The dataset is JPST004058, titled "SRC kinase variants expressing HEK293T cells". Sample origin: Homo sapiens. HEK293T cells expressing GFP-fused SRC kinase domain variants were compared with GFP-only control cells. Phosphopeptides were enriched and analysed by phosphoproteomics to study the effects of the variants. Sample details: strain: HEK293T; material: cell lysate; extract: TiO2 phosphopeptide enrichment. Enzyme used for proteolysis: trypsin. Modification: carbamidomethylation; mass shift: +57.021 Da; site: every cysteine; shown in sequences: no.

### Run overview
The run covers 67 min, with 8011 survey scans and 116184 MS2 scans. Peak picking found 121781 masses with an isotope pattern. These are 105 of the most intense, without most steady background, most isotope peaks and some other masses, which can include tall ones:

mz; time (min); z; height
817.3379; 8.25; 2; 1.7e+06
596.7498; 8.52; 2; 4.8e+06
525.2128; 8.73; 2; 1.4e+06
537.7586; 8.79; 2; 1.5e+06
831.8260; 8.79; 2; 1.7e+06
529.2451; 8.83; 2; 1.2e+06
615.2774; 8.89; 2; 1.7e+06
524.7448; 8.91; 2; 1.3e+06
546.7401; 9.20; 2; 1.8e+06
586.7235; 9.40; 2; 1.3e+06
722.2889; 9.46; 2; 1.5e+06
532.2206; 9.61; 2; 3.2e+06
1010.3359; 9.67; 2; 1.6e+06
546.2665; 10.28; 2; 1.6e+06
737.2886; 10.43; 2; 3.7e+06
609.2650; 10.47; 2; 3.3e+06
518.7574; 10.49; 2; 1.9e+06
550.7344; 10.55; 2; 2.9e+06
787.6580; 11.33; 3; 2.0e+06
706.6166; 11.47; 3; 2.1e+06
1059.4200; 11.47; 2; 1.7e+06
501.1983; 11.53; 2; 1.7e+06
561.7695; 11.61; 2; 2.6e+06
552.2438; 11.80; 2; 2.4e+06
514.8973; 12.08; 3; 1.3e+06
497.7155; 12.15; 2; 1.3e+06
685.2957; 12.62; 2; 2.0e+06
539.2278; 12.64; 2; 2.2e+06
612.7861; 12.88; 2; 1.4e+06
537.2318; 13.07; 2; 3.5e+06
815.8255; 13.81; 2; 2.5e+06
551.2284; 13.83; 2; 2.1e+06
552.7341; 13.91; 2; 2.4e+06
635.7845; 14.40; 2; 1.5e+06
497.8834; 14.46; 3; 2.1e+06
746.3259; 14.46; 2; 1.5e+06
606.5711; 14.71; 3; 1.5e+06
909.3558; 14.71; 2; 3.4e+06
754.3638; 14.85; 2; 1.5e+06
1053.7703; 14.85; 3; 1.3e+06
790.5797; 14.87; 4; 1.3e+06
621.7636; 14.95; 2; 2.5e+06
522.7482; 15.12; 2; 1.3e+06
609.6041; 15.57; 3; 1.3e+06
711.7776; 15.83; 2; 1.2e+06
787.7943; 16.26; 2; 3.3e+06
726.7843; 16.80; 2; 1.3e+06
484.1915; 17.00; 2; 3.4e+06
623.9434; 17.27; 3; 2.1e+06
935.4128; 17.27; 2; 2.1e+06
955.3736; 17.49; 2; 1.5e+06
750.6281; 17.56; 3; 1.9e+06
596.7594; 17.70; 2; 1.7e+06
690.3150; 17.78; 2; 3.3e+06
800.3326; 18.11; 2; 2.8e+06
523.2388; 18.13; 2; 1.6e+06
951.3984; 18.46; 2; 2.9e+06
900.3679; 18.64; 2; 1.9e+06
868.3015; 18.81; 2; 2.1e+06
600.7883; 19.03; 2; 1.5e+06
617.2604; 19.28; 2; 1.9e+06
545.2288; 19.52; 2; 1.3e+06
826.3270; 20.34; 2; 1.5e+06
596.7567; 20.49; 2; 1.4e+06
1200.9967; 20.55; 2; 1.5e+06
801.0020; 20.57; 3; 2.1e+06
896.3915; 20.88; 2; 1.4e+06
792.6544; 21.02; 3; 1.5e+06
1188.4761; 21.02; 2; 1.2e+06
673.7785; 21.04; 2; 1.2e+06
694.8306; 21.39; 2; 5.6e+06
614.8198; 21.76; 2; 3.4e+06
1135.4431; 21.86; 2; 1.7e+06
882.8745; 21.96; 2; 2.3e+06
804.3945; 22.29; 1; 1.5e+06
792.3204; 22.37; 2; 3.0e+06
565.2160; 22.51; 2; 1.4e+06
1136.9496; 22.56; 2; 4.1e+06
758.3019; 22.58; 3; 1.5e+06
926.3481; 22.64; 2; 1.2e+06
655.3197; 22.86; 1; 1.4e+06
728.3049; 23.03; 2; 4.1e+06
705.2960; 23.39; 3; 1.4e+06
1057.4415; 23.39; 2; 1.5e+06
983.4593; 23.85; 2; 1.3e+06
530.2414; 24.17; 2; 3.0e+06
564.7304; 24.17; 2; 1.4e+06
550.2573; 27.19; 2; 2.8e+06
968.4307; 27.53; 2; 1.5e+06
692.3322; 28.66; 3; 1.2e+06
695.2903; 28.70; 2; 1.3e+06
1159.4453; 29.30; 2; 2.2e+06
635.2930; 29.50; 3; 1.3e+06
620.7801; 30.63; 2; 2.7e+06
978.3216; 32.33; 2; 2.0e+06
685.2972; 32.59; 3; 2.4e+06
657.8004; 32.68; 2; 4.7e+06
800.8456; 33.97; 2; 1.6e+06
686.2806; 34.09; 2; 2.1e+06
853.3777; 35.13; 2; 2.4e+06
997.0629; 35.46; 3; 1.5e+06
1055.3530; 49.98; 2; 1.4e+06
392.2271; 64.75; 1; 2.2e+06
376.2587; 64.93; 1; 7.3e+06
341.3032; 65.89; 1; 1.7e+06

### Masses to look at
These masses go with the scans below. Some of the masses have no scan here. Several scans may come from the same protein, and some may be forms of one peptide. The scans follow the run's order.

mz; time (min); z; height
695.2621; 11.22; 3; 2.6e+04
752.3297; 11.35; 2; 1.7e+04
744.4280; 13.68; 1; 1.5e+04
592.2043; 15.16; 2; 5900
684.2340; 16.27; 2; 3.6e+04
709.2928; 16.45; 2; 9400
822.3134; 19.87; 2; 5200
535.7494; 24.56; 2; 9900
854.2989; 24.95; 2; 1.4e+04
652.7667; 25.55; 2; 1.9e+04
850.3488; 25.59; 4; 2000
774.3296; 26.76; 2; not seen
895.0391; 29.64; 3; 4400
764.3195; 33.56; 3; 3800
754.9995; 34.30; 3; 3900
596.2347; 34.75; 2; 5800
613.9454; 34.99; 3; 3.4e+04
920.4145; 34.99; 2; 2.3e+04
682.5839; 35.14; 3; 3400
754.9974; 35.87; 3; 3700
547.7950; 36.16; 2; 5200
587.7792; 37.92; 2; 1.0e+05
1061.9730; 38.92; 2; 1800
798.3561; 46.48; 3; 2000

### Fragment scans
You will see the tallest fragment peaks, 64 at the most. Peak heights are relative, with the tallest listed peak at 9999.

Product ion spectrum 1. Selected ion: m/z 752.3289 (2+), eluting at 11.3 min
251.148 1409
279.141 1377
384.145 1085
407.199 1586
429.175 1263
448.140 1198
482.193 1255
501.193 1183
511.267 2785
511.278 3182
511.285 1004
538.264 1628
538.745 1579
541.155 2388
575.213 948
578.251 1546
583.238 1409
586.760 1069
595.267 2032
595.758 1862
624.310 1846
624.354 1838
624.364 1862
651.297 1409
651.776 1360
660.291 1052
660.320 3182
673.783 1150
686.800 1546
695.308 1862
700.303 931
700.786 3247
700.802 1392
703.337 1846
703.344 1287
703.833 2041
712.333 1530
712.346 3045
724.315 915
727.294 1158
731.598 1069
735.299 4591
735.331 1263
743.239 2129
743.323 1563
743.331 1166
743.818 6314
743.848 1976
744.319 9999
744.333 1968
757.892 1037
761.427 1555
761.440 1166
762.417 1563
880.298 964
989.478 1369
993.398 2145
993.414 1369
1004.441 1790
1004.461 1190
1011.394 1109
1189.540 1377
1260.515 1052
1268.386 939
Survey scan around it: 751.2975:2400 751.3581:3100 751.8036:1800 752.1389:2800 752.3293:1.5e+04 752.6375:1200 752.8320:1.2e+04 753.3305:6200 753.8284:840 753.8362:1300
Putative peptide: NAENAY[+79.9663]HIHQAR
Posterior probability: 0.99
Competing matches: nothing close
From: Chromatin-remodeling ATPase INO80 (INO80, Q9ULG1)
Assignments: 511.278: y4; 624.354: y5 +I; 761.427: y6 +H; 1004.441: y7 +Y[+79.9663]; 1189.540: y9 +NA; 595.267: y9++; 695.308: y11++ +AE; 429.175: b4; 743.239: b6 +AY[+79.9663]; 880.298: b7 +H; 993.398: b8 +I; 586.760: y9-NH3++; 686.800: y11-NH3++; 482.193: b5-H2O; 703.337: precursor-H3PO4++; 743.323: precursor-H2O++; 743.818: precursor-NH3++; 703.833: precursor-H3PO4++ isotope; 744.319: precursor-NH3++ isotope

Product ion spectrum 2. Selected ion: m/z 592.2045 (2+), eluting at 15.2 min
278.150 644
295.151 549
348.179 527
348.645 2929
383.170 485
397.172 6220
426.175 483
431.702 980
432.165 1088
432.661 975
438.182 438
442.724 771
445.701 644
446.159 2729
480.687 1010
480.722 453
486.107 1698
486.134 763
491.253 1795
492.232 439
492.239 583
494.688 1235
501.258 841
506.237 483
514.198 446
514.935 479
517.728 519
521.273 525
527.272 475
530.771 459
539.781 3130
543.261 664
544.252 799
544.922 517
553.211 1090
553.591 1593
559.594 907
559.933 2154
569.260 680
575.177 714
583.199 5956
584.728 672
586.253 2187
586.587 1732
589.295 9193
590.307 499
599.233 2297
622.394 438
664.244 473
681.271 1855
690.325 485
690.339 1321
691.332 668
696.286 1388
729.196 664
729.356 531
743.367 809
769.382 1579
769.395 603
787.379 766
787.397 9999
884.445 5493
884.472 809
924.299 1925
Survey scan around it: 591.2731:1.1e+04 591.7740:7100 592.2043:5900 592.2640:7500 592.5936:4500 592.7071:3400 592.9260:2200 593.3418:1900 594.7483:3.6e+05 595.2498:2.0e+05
Putative peptide: QMY[+79.9663]QDCMK
Posterior probability: 0.99
Competing matches: nothing close
From: Probable E3 ubiquitin-protein ligase IRF2BPL (IRF2BPL, Q9H1B7)
Assignments: 278.150: y2 +MK; 438.182: y3 +C; 553.211: y4 +D; 681.271: y5 +Q; 924.299: y6 +Y[+79.9663]; 664.244: y5-NH3; 486.107: b3-NH3; 729.196: b5-NH3; 583.199: precursor-H2O++

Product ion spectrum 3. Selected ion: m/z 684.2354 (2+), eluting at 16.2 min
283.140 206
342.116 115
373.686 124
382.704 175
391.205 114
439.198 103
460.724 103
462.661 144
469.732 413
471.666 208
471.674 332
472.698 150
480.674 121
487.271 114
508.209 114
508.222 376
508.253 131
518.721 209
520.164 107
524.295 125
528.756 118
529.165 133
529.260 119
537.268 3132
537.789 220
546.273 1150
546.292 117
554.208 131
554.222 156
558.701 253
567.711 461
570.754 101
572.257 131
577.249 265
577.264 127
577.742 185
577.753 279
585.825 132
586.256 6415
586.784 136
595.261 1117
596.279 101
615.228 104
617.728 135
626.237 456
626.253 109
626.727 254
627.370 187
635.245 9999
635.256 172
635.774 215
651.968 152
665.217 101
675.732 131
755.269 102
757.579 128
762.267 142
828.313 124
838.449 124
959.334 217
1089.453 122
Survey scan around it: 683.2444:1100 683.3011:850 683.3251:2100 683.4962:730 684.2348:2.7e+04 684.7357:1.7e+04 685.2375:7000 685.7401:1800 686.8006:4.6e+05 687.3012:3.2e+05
Putative peptide: YFQS[+79.9663]PS[+79.9663]RS[+79.9663]R
Posterior probability: 0.45
Competing matches: none of these [0.55]
From: Serine/arginine-rich splicing factor 7 (SRSF7, Q16629), if the peptide is right
Assignments: 342.116: y2 +S[+79.9663]R; 665.217: y4 +S[+79.9663]R; 762.267: y5 +P; 529.165: y7++ +QS[+79.9663]; 439.198: b3 +YFQ; 959.334: y7-H3PO4; 520.164: y7-H2O++; 508.222: b4-H3PO4; 283.140: a2; 635.245: precursor-H3PO4++

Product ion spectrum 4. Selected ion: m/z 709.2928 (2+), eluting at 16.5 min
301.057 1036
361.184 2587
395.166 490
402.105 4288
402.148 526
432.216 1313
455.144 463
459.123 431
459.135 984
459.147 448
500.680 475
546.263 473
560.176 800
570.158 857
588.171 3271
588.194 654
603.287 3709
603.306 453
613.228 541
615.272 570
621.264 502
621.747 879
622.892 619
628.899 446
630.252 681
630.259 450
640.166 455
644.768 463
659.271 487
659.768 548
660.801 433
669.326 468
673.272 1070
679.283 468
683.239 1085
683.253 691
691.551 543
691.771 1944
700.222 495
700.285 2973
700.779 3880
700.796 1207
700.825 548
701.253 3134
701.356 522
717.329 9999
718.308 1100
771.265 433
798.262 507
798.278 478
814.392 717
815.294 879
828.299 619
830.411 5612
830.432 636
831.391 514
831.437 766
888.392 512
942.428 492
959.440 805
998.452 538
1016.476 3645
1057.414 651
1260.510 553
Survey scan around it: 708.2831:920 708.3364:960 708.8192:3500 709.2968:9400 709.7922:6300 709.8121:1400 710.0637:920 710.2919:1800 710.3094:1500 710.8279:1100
Putative peptide: TGY[+79.9663]GELNGNAGER
Posterior probability: 0.99
Competing matches: nothing close
From: FMR1-interacting protein NUFIP2 (NUFIP2, Q7Z417)
Assignments: 361.184: y3 +GER; 432.216: y4 +A; 546.263: y5 +N; 603.287: y6 +G; 717.329: y7 +N; 830.411: y8 +L; 959.440: y9 +E; 1016.476: y10 +G; 630.259: y11++ +Y[+79.9663]; 402.105: b3 +TGY[+79.9663]; 459.123: b4 +G; 588.171: b5 +E; 701.253: b6 +L; 815.294: b7 +N; 1057.414: b10 +GNA; 942.428: y9-NH3; 998.452: y10-H2O; 621.747: y11-NH3++; 570.158: b5-H2O; 683.239: b6-H2O; 798.278: b7-NH3; 560.176: a5; 700.285: precursor-H2O++; 700.779: precursor-NH3++; 301.057: int GY[+79.9663]

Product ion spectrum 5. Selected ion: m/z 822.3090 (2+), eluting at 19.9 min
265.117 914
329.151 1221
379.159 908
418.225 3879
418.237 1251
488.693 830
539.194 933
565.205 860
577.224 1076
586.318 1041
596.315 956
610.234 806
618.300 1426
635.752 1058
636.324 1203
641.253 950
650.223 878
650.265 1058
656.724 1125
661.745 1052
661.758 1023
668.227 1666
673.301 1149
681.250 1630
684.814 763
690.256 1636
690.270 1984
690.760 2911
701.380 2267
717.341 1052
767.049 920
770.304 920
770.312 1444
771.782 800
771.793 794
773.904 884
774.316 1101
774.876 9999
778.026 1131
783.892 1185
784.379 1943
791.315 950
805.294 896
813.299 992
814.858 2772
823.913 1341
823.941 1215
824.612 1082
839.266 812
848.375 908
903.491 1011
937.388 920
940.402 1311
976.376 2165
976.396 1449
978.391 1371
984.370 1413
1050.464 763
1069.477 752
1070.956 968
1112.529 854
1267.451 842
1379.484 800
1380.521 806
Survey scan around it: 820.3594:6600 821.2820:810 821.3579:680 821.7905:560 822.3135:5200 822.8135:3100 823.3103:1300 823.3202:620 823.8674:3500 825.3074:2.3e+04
Putative peptide: TYGGCEGPDAM[+15.9949]Y[+79.9663]VK
Posterior probability: 0.90
Competing matches: nothing close
From: Elongin-C (ELOC, Q15369)
Assignments: 976.376: y8; 488.693: y8++; 661.745: y11++ +GCE; 1379.484: y12 +G; 690.256: y12++; 771.782: y13++ +Y; 265.117: b2 +TY; 379.159: b4 +GG; 539.194: b5 +C; 668.227: b6 +E; 805.294: y6-NH3; 681.250: y12-H2O++; 650.223: b6-H2O; 813.299: precursor-H2O++

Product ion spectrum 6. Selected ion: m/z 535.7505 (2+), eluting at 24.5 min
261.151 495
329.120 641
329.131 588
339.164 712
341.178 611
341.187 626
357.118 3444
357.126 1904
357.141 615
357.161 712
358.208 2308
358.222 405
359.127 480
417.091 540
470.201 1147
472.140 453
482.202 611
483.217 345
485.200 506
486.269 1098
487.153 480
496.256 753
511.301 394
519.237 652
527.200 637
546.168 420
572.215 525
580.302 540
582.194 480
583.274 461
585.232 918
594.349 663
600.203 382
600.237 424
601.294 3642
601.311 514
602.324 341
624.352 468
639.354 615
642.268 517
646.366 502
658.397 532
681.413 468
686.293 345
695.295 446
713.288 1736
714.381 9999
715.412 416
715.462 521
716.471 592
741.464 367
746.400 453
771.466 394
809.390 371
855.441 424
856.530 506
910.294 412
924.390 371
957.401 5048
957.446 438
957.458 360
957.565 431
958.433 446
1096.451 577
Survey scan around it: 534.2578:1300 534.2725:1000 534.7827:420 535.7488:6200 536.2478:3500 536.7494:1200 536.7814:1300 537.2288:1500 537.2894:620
Putative peptide: IY[+79.9663]LDGAPNK
Posterior probability: 0.99
Competing matches: nothing close
From: Ubiquitin carboxyl-terminal hydrolase 47 (USP47, Q96K76)
Assignments: 261.151: y2 +NK; 358.208: y3 +P; 486.269: y5 +GA; 601.294: y6 +D; 714.381: y7 +L; 957.401: y8 +Y[+79.9663]; 357.118: b2 +IY[+79.9663]; 470.201: b3 +L; 585.232: b4 +D; 713.288: b6 +GA; 924.390: b8 +PN; 341.178: y3-NH3; 583.274: y6-H2O; 329.131: a2

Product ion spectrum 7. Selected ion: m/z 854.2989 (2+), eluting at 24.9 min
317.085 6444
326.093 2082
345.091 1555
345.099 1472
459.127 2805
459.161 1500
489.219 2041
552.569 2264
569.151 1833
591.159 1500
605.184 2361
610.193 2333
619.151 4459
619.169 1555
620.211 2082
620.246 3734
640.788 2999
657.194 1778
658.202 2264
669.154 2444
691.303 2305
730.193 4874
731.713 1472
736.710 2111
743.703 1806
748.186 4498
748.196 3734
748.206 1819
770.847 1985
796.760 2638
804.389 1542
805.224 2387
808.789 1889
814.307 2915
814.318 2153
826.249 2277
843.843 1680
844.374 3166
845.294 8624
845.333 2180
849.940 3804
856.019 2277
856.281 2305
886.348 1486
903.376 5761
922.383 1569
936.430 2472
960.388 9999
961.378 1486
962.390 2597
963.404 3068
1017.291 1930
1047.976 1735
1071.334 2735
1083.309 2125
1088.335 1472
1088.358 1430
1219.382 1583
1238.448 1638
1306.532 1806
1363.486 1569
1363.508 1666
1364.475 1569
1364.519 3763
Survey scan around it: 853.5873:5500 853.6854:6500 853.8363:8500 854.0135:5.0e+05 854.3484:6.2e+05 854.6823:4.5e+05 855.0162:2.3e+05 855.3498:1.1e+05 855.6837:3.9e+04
Putative peptide: TY[+79.9663]GGCEGPDAMY[+79.9663]VK
Posterior probability: 0.99
Competing matches: nothing close
From: Elongin-C (ELOC, Q15369)
Assignments: 489.219: y3 +Y[+79.9663]VK; 620.246: y4 +M; 903.376: y7 +PDA; 960.388: y8 +G; 1363.508: y12; 345.091: b2 +TY[+79.9663]; 459.127: b4 +GG; 619.151: b5 +C; 748.196: b6 +E; 805.224: b7 +G; 1017.291: b9 +PD; 1088.335: b10 +A; 1219.382: b11 +M; 886.348: y7-NH3; 730.193: b6-H2O; 317.085: a2; 591.159: a5; 845.294: precursor-H2O++

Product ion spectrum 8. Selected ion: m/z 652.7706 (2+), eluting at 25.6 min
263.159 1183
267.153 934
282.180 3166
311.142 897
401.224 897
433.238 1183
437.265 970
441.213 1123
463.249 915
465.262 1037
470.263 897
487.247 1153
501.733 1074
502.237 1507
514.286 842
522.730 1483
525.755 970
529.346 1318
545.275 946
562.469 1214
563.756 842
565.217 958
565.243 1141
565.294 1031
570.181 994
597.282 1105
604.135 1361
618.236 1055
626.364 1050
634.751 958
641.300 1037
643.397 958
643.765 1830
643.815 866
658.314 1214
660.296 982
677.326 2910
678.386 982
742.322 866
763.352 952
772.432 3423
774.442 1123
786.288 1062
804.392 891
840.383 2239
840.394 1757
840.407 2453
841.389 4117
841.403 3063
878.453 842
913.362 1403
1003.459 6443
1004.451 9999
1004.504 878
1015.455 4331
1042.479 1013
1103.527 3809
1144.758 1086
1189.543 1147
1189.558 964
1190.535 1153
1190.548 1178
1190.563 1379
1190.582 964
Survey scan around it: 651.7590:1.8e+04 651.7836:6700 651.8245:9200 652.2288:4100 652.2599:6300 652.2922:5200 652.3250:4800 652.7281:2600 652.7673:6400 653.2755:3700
Putative peptide: CEY[+79.9663]ENLQLR
Posterior probability: 0.90
Competing matches: nothing close
From: Zinc finger protein 107 (ZNF107, Q9UII5)
Assignments: 529.346: y4; 643.397: y5 +N; 772.432: y6 +E; 1015.455: y7 +Y[+79.9663]; 626.364: y5-NH3; 563.756: y8-H2O++; 643.765: precursor-H2O++

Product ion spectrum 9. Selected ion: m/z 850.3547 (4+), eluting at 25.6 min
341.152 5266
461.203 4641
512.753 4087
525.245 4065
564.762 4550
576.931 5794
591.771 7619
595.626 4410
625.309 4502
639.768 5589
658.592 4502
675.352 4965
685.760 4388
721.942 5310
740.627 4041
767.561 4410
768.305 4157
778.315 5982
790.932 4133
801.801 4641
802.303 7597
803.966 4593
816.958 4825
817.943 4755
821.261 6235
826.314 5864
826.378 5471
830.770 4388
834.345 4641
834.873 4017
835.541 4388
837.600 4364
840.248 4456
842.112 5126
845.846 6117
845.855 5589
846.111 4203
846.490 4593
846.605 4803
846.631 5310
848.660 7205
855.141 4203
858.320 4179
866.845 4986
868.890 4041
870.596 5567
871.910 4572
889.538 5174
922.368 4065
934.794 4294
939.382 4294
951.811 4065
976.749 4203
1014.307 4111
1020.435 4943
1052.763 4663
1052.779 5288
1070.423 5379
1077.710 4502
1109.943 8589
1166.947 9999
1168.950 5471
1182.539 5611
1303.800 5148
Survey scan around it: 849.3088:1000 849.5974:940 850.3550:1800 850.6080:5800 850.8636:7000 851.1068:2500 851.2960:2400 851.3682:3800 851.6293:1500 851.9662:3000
Putative peptide: ELEQHIQTSDPENFQSEERSDS[+79.9663]DVNNDR
Posterior probability: 0.20
Competing matches: ELEQHIQTSDPENFQS[+79.9663]EERSDSDVNNDR [0.15]; ELEQHIQTSDPENFQSEERS[+79.9663]DSDVNNDR [0.10]; none of these [0.55]
From: Ubiquitin carboxyl-terminal hydrolase 47 (USP47, Q96K76), if the peptide is right
Assignments (first sequence): 801.801: y13++; 939.382: y15++ +FQ; 1166.947: y19++; 778.315: y19+++; 1052.763: y26+++; 834.873: b14++; 525.245: b9-NH3++; 826.378: b14-NH3++; 845.855: precursor-H2O++++; 846.111: precursor-NH3++++; 802.303: y13++ isotope

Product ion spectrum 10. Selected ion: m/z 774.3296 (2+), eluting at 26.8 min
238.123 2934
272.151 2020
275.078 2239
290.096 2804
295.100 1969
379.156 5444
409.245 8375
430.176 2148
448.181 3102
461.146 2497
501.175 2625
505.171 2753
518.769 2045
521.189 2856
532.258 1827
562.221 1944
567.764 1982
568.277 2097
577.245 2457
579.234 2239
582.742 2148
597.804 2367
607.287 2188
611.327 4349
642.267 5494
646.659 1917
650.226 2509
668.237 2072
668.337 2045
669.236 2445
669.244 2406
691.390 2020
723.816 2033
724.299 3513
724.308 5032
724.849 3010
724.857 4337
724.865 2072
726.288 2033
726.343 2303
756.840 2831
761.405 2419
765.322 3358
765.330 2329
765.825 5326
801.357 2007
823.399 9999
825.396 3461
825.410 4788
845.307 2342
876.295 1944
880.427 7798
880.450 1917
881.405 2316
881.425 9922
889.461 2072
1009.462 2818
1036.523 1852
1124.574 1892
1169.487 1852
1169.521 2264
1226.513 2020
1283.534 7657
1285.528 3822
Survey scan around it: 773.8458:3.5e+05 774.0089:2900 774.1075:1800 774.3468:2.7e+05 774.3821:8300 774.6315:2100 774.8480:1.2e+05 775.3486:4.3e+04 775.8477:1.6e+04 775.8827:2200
Relative to scan 5, the neutral mass is about 95.96 Da lighter. Recurring here: that scan's b4 and b6. Moved by the same mass, divided by the ion's charge: scan 5's y8 to 880.427, y12 to 1283.534, y12++ to 642.267, y13++ to 723.816.
Putative peptide: TYGGCEGPDAMYVK
Posterior probability: 0.99
Competing matches: nothing close
From: Elongin-C (ELOC, Q15369)
Assignments: 409.245: y3 +YVK; 611.327: y5 +AM; 726.343: y6 +D; 823.399: y7 +P; 880.427: y8 +G; 1009.462: y9 +E; 1169.487: y10 +C; 1226.513: y11 +G; 1283.534: y12 +G; 642.267: y12++; 723.816: y13++ +Y; 379.156: b4; 668.237: b6 +CE; 521.189: b5-H2O; 650.226: b6-H2O; 765.322: precursor-H2O++; 765.825: precursor-NH3++; 275.078: int GGC

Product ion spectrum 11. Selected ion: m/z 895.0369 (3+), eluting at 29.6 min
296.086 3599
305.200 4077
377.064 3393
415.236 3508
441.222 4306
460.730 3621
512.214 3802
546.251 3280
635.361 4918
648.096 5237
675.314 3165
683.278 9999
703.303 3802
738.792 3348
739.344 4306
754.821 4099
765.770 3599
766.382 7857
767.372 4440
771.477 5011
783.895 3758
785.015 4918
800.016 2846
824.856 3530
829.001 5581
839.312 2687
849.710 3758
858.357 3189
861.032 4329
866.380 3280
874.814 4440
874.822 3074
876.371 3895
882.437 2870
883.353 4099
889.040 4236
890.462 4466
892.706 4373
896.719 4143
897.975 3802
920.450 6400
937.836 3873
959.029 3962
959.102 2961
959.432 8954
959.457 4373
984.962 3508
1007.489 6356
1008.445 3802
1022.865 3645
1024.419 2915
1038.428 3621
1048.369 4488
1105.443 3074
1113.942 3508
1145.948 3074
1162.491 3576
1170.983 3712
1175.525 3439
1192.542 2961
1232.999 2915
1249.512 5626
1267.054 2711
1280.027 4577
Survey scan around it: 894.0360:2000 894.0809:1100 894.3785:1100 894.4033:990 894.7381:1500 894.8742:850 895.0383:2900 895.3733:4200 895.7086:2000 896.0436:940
Putative peptide: NASSVSQDSWEQNY[+79.9663]SPGEGFQSAK
Posterior probability: 0.70
Competing matches: NASSVSQDSWEQNYS[+79.9663]PGEGFQSAK [0.05]; NASSVSQDS[+79.9663]WEQNYSPGEGFQSAK [0.05]; none of these [0.20]
From: Partitioning defective 3 homolog (PARD3, Q8TEW0)
Assignments (first sequence): 766.382: y7; 920.450: y9 +PG; 460.730: y9++; 1007.489: y10 +S; 1162.491: y20++; 1249.512: y22++ +SS; 546.251: b6; 876.371: b9 +QDS; 415.236: y4-H2O; 858.357: b9-H2O; 889.040: precursor-H2O+++

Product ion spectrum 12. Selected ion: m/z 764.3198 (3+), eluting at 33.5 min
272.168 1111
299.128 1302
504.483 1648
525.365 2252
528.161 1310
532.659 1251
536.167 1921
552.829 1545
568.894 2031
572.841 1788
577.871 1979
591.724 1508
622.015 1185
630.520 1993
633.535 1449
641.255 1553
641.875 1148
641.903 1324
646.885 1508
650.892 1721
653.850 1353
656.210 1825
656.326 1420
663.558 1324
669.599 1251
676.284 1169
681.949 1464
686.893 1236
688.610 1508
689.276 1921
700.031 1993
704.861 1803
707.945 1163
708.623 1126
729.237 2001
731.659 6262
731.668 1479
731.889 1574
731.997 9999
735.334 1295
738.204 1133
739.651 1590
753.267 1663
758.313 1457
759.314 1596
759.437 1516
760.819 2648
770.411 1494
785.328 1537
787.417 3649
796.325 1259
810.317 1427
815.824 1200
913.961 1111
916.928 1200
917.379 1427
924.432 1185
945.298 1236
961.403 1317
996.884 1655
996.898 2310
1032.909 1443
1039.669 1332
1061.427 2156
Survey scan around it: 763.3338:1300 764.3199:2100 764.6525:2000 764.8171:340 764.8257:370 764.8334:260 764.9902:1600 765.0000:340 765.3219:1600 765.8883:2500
Putative peptide: GLGACTLLGS[+79.9663]PRHS[+79.9663]PSTS[+79.9663]PR
Posterior probability: 0.45
Competing matches: GLGACTLLGS[+79.9663]PRHS[+79.9663]PS[+79.9663]TSPR [0.10]; none of these [0.45]
From: Nuclear factor of activated T-cells, cytoplasmic 1 (NFATC1, O95644), if the peptide is right
Assignments (first sequence): 272.168: y2 +PR; 641.255: y10++; 753.267: y12++ +GS[+79.9663]; 996.898: y16++; 688.610: y17+++ +A; 760.819: y13-H3PO4++; 735.334: b14-H3PO4++; 961.403: b18-H3PO4++; 731.659: precursor-H3PO4+++; 758.313: precursor-H2O+++; 731.997: precursor-H3PO4+++ isotope

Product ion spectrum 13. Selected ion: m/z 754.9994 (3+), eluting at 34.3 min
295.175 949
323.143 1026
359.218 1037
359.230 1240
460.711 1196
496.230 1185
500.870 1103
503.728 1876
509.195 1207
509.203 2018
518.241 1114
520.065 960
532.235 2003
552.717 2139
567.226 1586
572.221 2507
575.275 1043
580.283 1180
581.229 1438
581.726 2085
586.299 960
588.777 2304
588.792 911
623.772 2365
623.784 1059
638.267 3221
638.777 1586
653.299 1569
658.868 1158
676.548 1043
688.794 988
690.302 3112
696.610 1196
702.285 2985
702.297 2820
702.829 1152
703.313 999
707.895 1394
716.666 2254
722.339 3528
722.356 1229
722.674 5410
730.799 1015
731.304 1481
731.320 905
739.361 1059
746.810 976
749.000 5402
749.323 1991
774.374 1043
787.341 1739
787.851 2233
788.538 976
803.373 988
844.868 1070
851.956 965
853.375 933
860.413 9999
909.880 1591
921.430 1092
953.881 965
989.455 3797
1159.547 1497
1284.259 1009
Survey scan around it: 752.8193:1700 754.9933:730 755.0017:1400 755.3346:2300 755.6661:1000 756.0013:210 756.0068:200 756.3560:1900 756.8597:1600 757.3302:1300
Putative peptide: RISHS[+79.9663]LY[+79.9663]SGIEGLDESPSR
Posterior probability: 0.50
Competing matches: RIS[+79.9663]HSLY[+79.9663]SGIEGLDESPSR [0.35]; RIS[+79.9663]HS[+79.9663]LYSGIEGLDESPSR [0.05]
From: Partitioning defective 3 homolog (PARD3, Q8TEW0)
Assignments (first sequence): 575.275: y5; 690.302: y6 +D; 860.413: y8 +GL; 989.455: y9 +E; 1159.547: y11 +GI; 580.283: y11++; 953.881: y16++; 774.374: b6; 509.203: b7++ +Y[+79.9663]; 552.717: b8++ +S; 581.229: b9++ +G; 702.297: b11++ +IE; 730.799: b12++ +G; 787.341: b13++ +L; 844.868: b14++ +D; 503.728: b8-H3PO4++; 532.235: b9-H3PO4++; 572.221: b9-H2O++; 588.777: b10-H3PO4++; 653.299: b11-H3PO4++; 722.339: precursor-H3PO4+++; 749.000: precursor-H2O+++; 749.323: precursor-NH3+++; 722.674: precursor-H3PO4+++ isotope; 731.304: b12++ isotope

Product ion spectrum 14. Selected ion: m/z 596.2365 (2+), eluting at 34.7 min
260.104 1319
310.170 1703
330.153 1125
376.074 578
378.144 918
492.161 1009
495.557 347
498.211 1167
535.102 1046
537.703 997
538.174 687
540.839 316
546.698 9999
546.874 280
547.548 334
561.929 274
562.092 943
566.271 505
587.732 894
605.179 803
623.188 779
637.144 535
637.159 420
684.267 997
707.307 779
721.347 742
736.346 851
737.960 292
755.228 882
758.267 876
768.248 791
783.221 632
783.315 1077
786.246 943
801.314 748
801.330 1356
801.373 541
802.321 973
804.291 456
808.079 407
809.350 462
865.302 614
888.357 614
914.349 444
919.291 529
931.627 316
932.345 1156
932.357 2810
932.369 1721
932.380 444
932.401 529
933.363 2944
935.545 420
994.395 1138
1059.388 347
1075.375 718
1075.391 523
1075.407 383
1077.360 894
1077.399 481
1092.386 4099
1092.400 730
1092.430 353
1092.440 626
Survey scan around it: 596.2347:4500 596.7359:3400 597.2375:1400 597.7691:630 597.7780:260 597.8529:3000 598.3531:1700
Putative peptide: VCMY[+79.9663]FTYK
Posterior probability: 0.65
Competing matches: VCMYFTY[+79.9663]K [0.25]
From: Elongin-C (ELOC, Q15369)
Assignments (first sequence): 801.330: y5; 932.357: y6 +M; 1092.400: y7 +C; 546.698: y7++; 260.104: b2 +VC; 783.315: y5-H2O; 914.349: y6-H2O; 1075.375: y7-NH3; 537.703: y7-H2O++; 587.732: precursor-NH3++; 535.102: int CMY[+79.9663]; 623.188: int MY[+79.9663]FT

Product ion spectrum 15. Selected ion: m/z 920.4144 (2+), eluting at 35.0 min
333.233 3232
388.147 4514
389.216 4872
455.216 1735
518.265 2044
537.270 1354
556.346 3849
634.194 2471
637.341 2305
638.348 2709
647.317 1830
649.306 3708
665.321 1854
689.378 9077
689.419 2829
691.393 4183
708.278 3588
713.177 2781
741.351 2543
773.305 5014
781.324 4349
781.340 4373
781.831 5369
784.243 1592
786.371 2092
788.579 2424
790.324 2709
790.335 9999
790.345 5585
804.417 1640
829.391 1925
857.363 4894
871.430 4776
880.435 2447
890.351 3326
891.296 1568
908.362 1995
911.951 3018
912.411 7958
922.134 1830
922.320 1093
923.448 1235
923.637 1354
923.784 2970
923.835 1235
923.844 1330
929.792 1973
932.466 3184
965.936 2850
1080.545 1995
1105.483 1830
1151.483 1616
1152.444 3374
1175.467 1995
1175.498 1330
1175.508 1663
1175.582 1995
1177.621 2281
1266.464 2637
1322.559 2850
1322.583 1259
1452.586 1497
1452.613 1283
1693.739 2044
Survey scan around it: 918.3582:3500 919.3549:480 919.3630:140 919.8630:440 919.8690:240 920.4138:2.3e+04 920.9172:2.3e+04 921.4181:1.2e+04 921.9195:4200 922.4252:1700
Putative peptide: FLQEFY[+79.9663]QDDELGKK
Posterior probability: 0.99
Competing matches: nothing close
From: DNA replication licensing factor MCM7 (MCM7, P33993)
Assignments: 689.378: y6; 804.417: y7 +D; 932.466: y8 +Q; 1175.498: y9 +Y[+79.9663]; 1322.559: y10 +F; 790.335: y12++ +QE; 389.216: b3 +FLQ; 518.265: b4 +E; 665.321: b5 +F; 908.362: b6 +Y[+79.9663]; 1266.464: b9 +QDD; 1693.739: b13; 556.346: y5-H2O; 781.340: y12-H2O++; 781.831: y12-NH3++; 647.317: b5-H2O; 890.351: b6-H2O; 871.430: precursor-H3PO4++

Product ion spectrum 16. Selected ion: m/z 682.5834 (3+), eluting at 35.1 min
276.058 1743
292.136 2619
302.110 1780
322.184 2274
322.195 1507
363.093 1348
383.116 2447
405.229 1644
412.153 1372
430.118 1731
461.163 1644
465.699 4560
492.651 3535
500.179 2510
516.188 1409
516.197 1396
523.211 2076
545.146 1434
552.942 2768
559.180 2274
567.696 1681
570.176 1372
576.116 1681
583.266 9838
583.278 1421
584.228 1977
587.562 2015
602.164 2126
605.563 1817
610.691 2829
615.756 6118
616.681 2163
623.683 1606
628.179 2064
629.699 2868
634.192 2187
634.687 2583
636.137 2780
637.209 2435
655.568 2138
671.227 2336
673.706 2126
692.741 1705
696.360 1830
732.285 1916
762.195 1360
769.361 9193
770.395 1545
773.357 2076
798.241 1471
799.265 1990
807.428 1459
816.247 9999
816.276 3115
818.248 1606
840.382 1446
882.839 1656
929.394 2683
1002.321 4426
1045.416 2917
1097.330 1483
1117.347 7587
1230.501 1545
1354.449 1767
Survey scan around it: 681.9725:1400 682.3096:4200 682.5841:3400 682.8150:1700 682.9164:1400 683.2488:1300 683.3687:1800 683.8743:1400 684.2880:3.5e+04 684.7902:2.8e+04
Putative peptide: PSSDEGY[+79.9663]WDCSVCTFR
Posterior probability: 0.80
Competing matches: none of these [0.20]
From: YY1-associated factor 2 (YAF2, Q8IY57), if the peptide is right
Assignments: 322.184: y2 +FR; 583.266: y4 +CT; 292.136: y4++; 769.361: y6 +SV; 929.394: y7 +C; 1230.501: y9 +WD; 615.756: y9++; 516.197: b5; 816.247: b7 +GY[+79.9663]; 1002.321: b8 +W; 1117.347: b9 +D; 405.229: y3-H2O; 798.241: b7-H2O; 363.093: int DCS; 545.146: int Y[+79.9663]WD; 602.164: int GY[+79.9663]WD

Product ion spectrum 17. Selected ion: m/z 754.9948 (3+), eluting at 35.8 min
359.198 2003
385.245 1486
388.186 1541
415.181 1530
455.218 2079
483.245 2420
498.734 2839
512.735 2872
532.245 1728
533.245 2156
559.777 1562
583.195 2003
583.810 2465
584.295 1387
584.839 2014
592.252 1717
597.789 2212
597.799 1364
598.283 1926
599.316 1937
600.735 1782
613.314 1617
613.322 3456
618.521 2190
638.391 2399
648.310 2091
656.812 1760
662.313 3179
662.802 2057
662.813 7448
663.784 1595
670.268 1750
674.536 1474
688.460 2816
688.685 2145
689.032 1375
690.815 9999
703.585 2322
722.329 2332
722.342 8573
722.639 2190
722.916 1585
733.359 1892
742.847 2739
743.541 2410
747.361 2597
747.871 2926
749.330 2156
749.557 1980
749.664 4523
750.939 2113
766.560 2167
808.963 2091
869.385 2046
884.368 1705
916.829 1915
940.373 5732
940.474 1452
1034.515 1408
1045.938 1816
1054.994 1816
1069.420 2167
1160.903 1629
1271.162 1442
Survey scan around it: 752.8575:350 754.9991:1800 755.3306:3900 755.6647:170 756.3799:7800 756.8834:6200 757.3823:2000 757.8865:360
Putative peptide: RISHSLY[+79.9663]SGIEGLDES[+79.9663]PSR
Posterior probability: 0.85
Competing matches: none of these [0.15]
From: Partitioning defective 3 homolog (PARD3, Q8TEW0)
Assignments: 359.198: y3 +PSR; 940.373: y8; 1069.420: y9 +E; 663.784: y12++ +SGI; 512.735: b8++; 597.789: b10++ +GI; 662.313: b11++ +E; 690.815: b12++ +G; 747.361: b13++ +L; 869.385: b15++ +DE; 532.245: b9-H2O++; 722.342: precursor-H3PO4+++; 749.330: precursor-NH3+++; 415.181: int EGLD; 749.664: precursor-NH3+++ isotope

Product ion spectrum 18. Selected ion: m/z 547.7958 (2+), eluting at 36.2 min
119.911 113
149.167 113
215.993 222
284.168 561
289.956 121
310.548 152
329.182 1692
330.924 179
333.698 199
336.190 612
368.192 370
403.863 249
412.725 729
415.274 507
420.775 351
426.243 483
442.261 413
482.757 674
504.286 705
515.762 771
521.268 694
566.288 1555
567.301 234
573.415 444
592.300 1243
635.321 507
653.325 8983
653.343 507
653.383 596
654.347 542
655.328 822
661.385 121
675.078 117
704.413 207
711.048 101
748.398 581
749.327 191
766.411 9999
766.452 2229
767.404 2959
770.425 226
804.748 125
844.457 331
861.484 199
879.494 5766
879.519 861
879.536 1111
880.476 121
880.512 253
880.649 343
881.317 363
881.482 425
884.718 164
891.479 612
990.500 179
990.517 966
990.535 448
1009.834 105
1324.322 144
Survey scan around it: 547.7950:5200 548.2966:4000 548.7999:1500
Putative peptide: SQLLSYIDR
Posterior probability: 0.99
Competing matches: nothing close
From: DNA replication licensing factor MCM7 (MCM7, P33993)
Assignments: 566.288: y4; 653.325: y5 +S; 766.411: y6 +L; 879.494: y7 +L; 504.286: y8++ +Q; 329.182: b3 +SQL; 442.261: b4 +L; 635.321: y5-H2O; 748.398: y6-H2O; 861.484: y7-H2O; 990.517: y8-NH3

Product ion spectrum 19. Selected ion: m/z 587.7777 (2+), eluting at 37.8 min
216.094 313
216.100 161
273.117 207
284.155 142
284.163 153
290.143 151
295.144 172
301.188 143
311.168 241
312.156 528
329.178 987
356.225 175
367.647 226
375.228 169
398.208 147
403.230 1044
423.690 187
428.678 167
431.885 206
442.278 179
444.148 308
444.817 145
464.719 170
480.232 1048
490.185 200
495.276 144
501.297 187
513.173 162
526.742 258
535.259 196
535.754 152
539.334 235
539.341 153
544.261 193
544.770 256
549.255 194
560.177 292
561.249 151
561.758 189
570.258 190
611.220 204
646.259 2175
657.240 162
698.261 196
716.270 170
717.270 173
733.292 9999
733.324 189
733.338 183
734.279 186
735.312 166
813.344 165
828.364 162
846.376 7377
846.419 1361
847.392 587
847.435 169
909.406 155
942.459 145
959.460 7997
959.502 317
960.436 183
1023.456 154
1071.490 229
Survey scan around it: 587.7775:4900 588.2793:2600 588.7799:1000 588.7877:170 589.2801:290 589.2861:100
Against scan 18, this peptide measures about 79.96 Da heavier. Shared peaks include that scan's b3. Shifted by that mass, divided by the ion's charge: that scan's y4 to 646.259, y5 to 733.292, y6 to 846.376, y7 to 959.460, y8++ to 544.261.
Putative peptide: SQLLSY[+79.9663]IDR
Posterior probability: 0.99
Competing matches: nothing close
From: DNA replication licensing factor MCM7 (MCM7, P33993)
Assignments: 290.143: y2 +DR; 403.230: y3 +I; 646.259: y4 +Y[+79.9663]; 733.292: y5 +S; 846.376: y6 +L; 423.690: y6++; 959.460: y7 +L; 480.232: y7++; 544.261: y8++ +Q; 216.100: b2 +SQ; 329.178: b3 +L; 273.117: y2-NH3; 716.270: y5-NH3; 828.364: y6-H2O; 535.259: y8-H2O++; 535.754: y8-NH3++; 311.168: b3-H2O; 312.156: b3-NH3; 301.188: a3

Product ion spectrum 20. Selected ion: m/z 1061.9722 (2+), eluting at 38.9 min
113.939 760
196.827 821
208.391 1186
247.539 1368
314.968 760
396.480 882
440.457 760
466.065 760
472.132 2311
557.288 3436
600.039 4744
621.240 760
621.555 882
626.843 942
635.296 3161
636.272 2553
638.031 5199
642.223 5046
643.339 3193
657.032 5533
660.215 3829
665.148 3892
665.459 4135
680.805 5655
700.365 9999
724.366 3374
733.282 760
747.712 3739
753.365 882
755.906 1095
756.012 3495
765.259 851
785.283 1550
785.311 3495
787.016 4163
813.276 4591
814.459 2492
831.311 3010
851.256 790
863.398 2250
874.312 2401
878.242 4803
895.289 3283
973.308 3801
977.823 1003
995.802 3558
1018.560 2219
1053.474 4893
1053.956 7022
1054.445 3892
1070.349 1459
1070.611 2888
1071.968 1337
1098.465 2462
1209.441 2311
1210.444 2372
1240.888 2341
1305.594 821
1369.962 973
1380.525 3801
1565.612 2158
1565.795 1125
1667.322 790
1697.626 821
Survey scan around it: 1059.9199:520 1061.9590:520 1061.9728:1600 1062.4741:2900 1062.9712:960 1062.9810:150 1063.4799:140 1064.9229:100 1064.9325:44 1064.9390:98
Putative peptide: YNNSTGISY[+79.9663]ETLGPEELR
Posterior probability: 0.45
Competing matches: Y[+79.9663]NNSTGISYETLGPEELR [0.10]; none of these [0.45]
From: Ataxin-7-like protein 3 (ATXN7L3, Q14CW9), if the peptide is right
Assignments (first sequence): 643.339: y5; 700.365: y6 +G; 1209.441: b10; 1053.474: precursor-NH3++; 1210.444: b10 isotope

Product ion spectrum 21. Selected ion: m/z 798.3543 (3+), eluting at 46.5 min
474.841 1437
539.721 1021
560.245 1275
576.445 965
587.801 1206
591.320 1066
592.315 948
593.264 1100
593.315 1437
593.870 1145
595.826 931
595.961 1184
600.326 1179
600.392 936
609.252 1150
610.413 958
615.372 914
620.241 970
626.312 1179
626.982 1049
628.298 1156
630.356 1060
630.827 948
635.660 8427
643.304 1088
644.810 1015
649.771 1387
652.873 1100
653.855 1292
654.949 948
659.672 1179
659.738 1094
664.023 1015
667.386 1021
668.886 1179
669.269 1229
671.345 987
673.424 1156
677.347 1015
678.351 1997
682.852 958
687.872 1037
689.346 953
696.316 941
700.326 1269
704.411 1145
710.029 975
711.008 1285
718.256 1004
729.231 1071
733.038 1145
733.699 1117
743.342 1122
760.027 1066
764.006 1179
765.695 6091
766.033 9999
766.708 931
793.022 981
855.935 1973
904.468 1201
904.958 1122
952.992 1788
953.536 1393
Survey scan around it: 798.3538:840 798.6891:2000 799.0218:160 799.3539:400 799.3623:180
Putative peptide: S[+79.9663]PGS[+79.9663]PPGPELPIETALDDRER
Posterior probability: 0.60
Competing matches: none of these [0.40]
From: Partitioning defective 3 homolog (PARD3, Q8TEW0), if the peptide is right
Assignments: 855.935: y15++; 904.468: y16++ +P; 952.992: y17++ +P; 765.695: precursor-H3PO4+++; 766.033: precursor-H3PO4+++ isotope

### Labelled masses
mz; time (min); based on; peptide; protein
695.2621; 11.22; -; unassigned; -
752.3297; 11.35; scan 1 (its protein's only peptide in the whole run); NAENAY[+79.9663]HIHQAR; INO80 (rests on one peptide)
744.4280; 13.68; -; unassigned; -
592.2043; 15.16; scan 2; QMY[+79.9663]QDCMK; IRF2BPL
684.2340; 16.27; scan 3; YFQS[+79.9663]PS[+79.9663]RS[+79.9663]R (only a guess); SRSF7, if the peptide is right
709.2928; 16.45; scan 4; TGY[+79.9663]GELNGNAGER; NUFIP2
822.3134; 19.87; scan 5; TYGGCEGPDAM[+15.9949]Y[+79.9663]VK; ELOC
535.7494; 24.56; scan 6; IY[+79.9663]LDGAPNK; USP47
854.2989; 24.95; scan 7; TY[+79.9663]GGCEGPDAMY[+79.9663]VK; ELOC
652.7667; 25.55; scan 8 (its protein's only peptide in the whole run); CEY[+79.9663]ENLQLR; ZNF107 (rests on one peptide)
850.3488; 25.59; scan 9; ELEQHIQTSDPENFQSEERSDS[+79.9663]DVNNDR (only a guess); USP47, if the peptide is right
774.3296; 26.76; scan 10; TYGGCEGPDAMYVK; ELOC
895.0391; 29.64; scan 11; NASSVSQDSWEQNY[+79.9663]SPGEGFQSAK (site uncertain); PARD3
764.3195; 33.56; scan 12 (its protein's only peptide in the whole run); GLGACTLLGS[+79.9663]PRHS[+79.9663]PSTS[+79.9663]PR (only a guess); NFATC1, if the peptide is right (rests on one peptide)
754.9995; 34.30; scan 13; RISHS[+79.9663]LY[+79.9663]SGIEGLDESPSR (site uncertain); PARD3
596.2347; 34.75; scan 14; VCMY[+79.9663]FTYK (site uncertain); ELOC
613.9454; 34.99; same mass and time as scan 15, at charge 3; FLQEFY[+79.9663]QDDELGKK; MCM7
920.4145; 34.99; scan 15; FLQEFY[+79.9663]QDDELGKK; MCM7
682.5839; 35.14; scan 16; PSSDEGY[+79.9663]WDCSVCTFR (uncertain); YAF2, if the peptide is right
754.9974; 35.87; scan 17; RISHSLY[+79.9663]SGIEGLDES[+79.9663]PSR; PARD3
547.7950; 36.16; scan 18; SQLLSYIDR; MCM7
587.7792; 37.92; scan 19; SQLLSY[+79.9663]IDR; MCM7
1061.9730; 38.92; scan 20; YNNSTGISY[+79.9663]ETLGPEELR (only a guess); ATXN7L3, if the peptide is right
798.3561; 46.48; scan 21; S[+79.9663]PGS[+79.9663]PPGPELPIETALDDRER (uncertain); PARD3, if the peptide is right

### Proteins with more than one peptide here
- Scans 5, 7, 10 and 14: 2 peptides of Elongin-C (ELOC, Q15369). These scans cover residues 7-20 and 73-80 of its 112 residues.
- Scans 11, 13 and 17: 2 peptides of Partitioning defective 3 homolog (PARD3, Q8TEW0). These scans cover residues 713-731 and 1231-1254 of its 1356 residues. Scan 21 may belong here too.
- Scans 15, 18 and 19: 2 peptides of DNA replication licensing factor MCM7 (MCM7, P33993). These scans cover residues 16-29 and 388-396 of its 719 residues.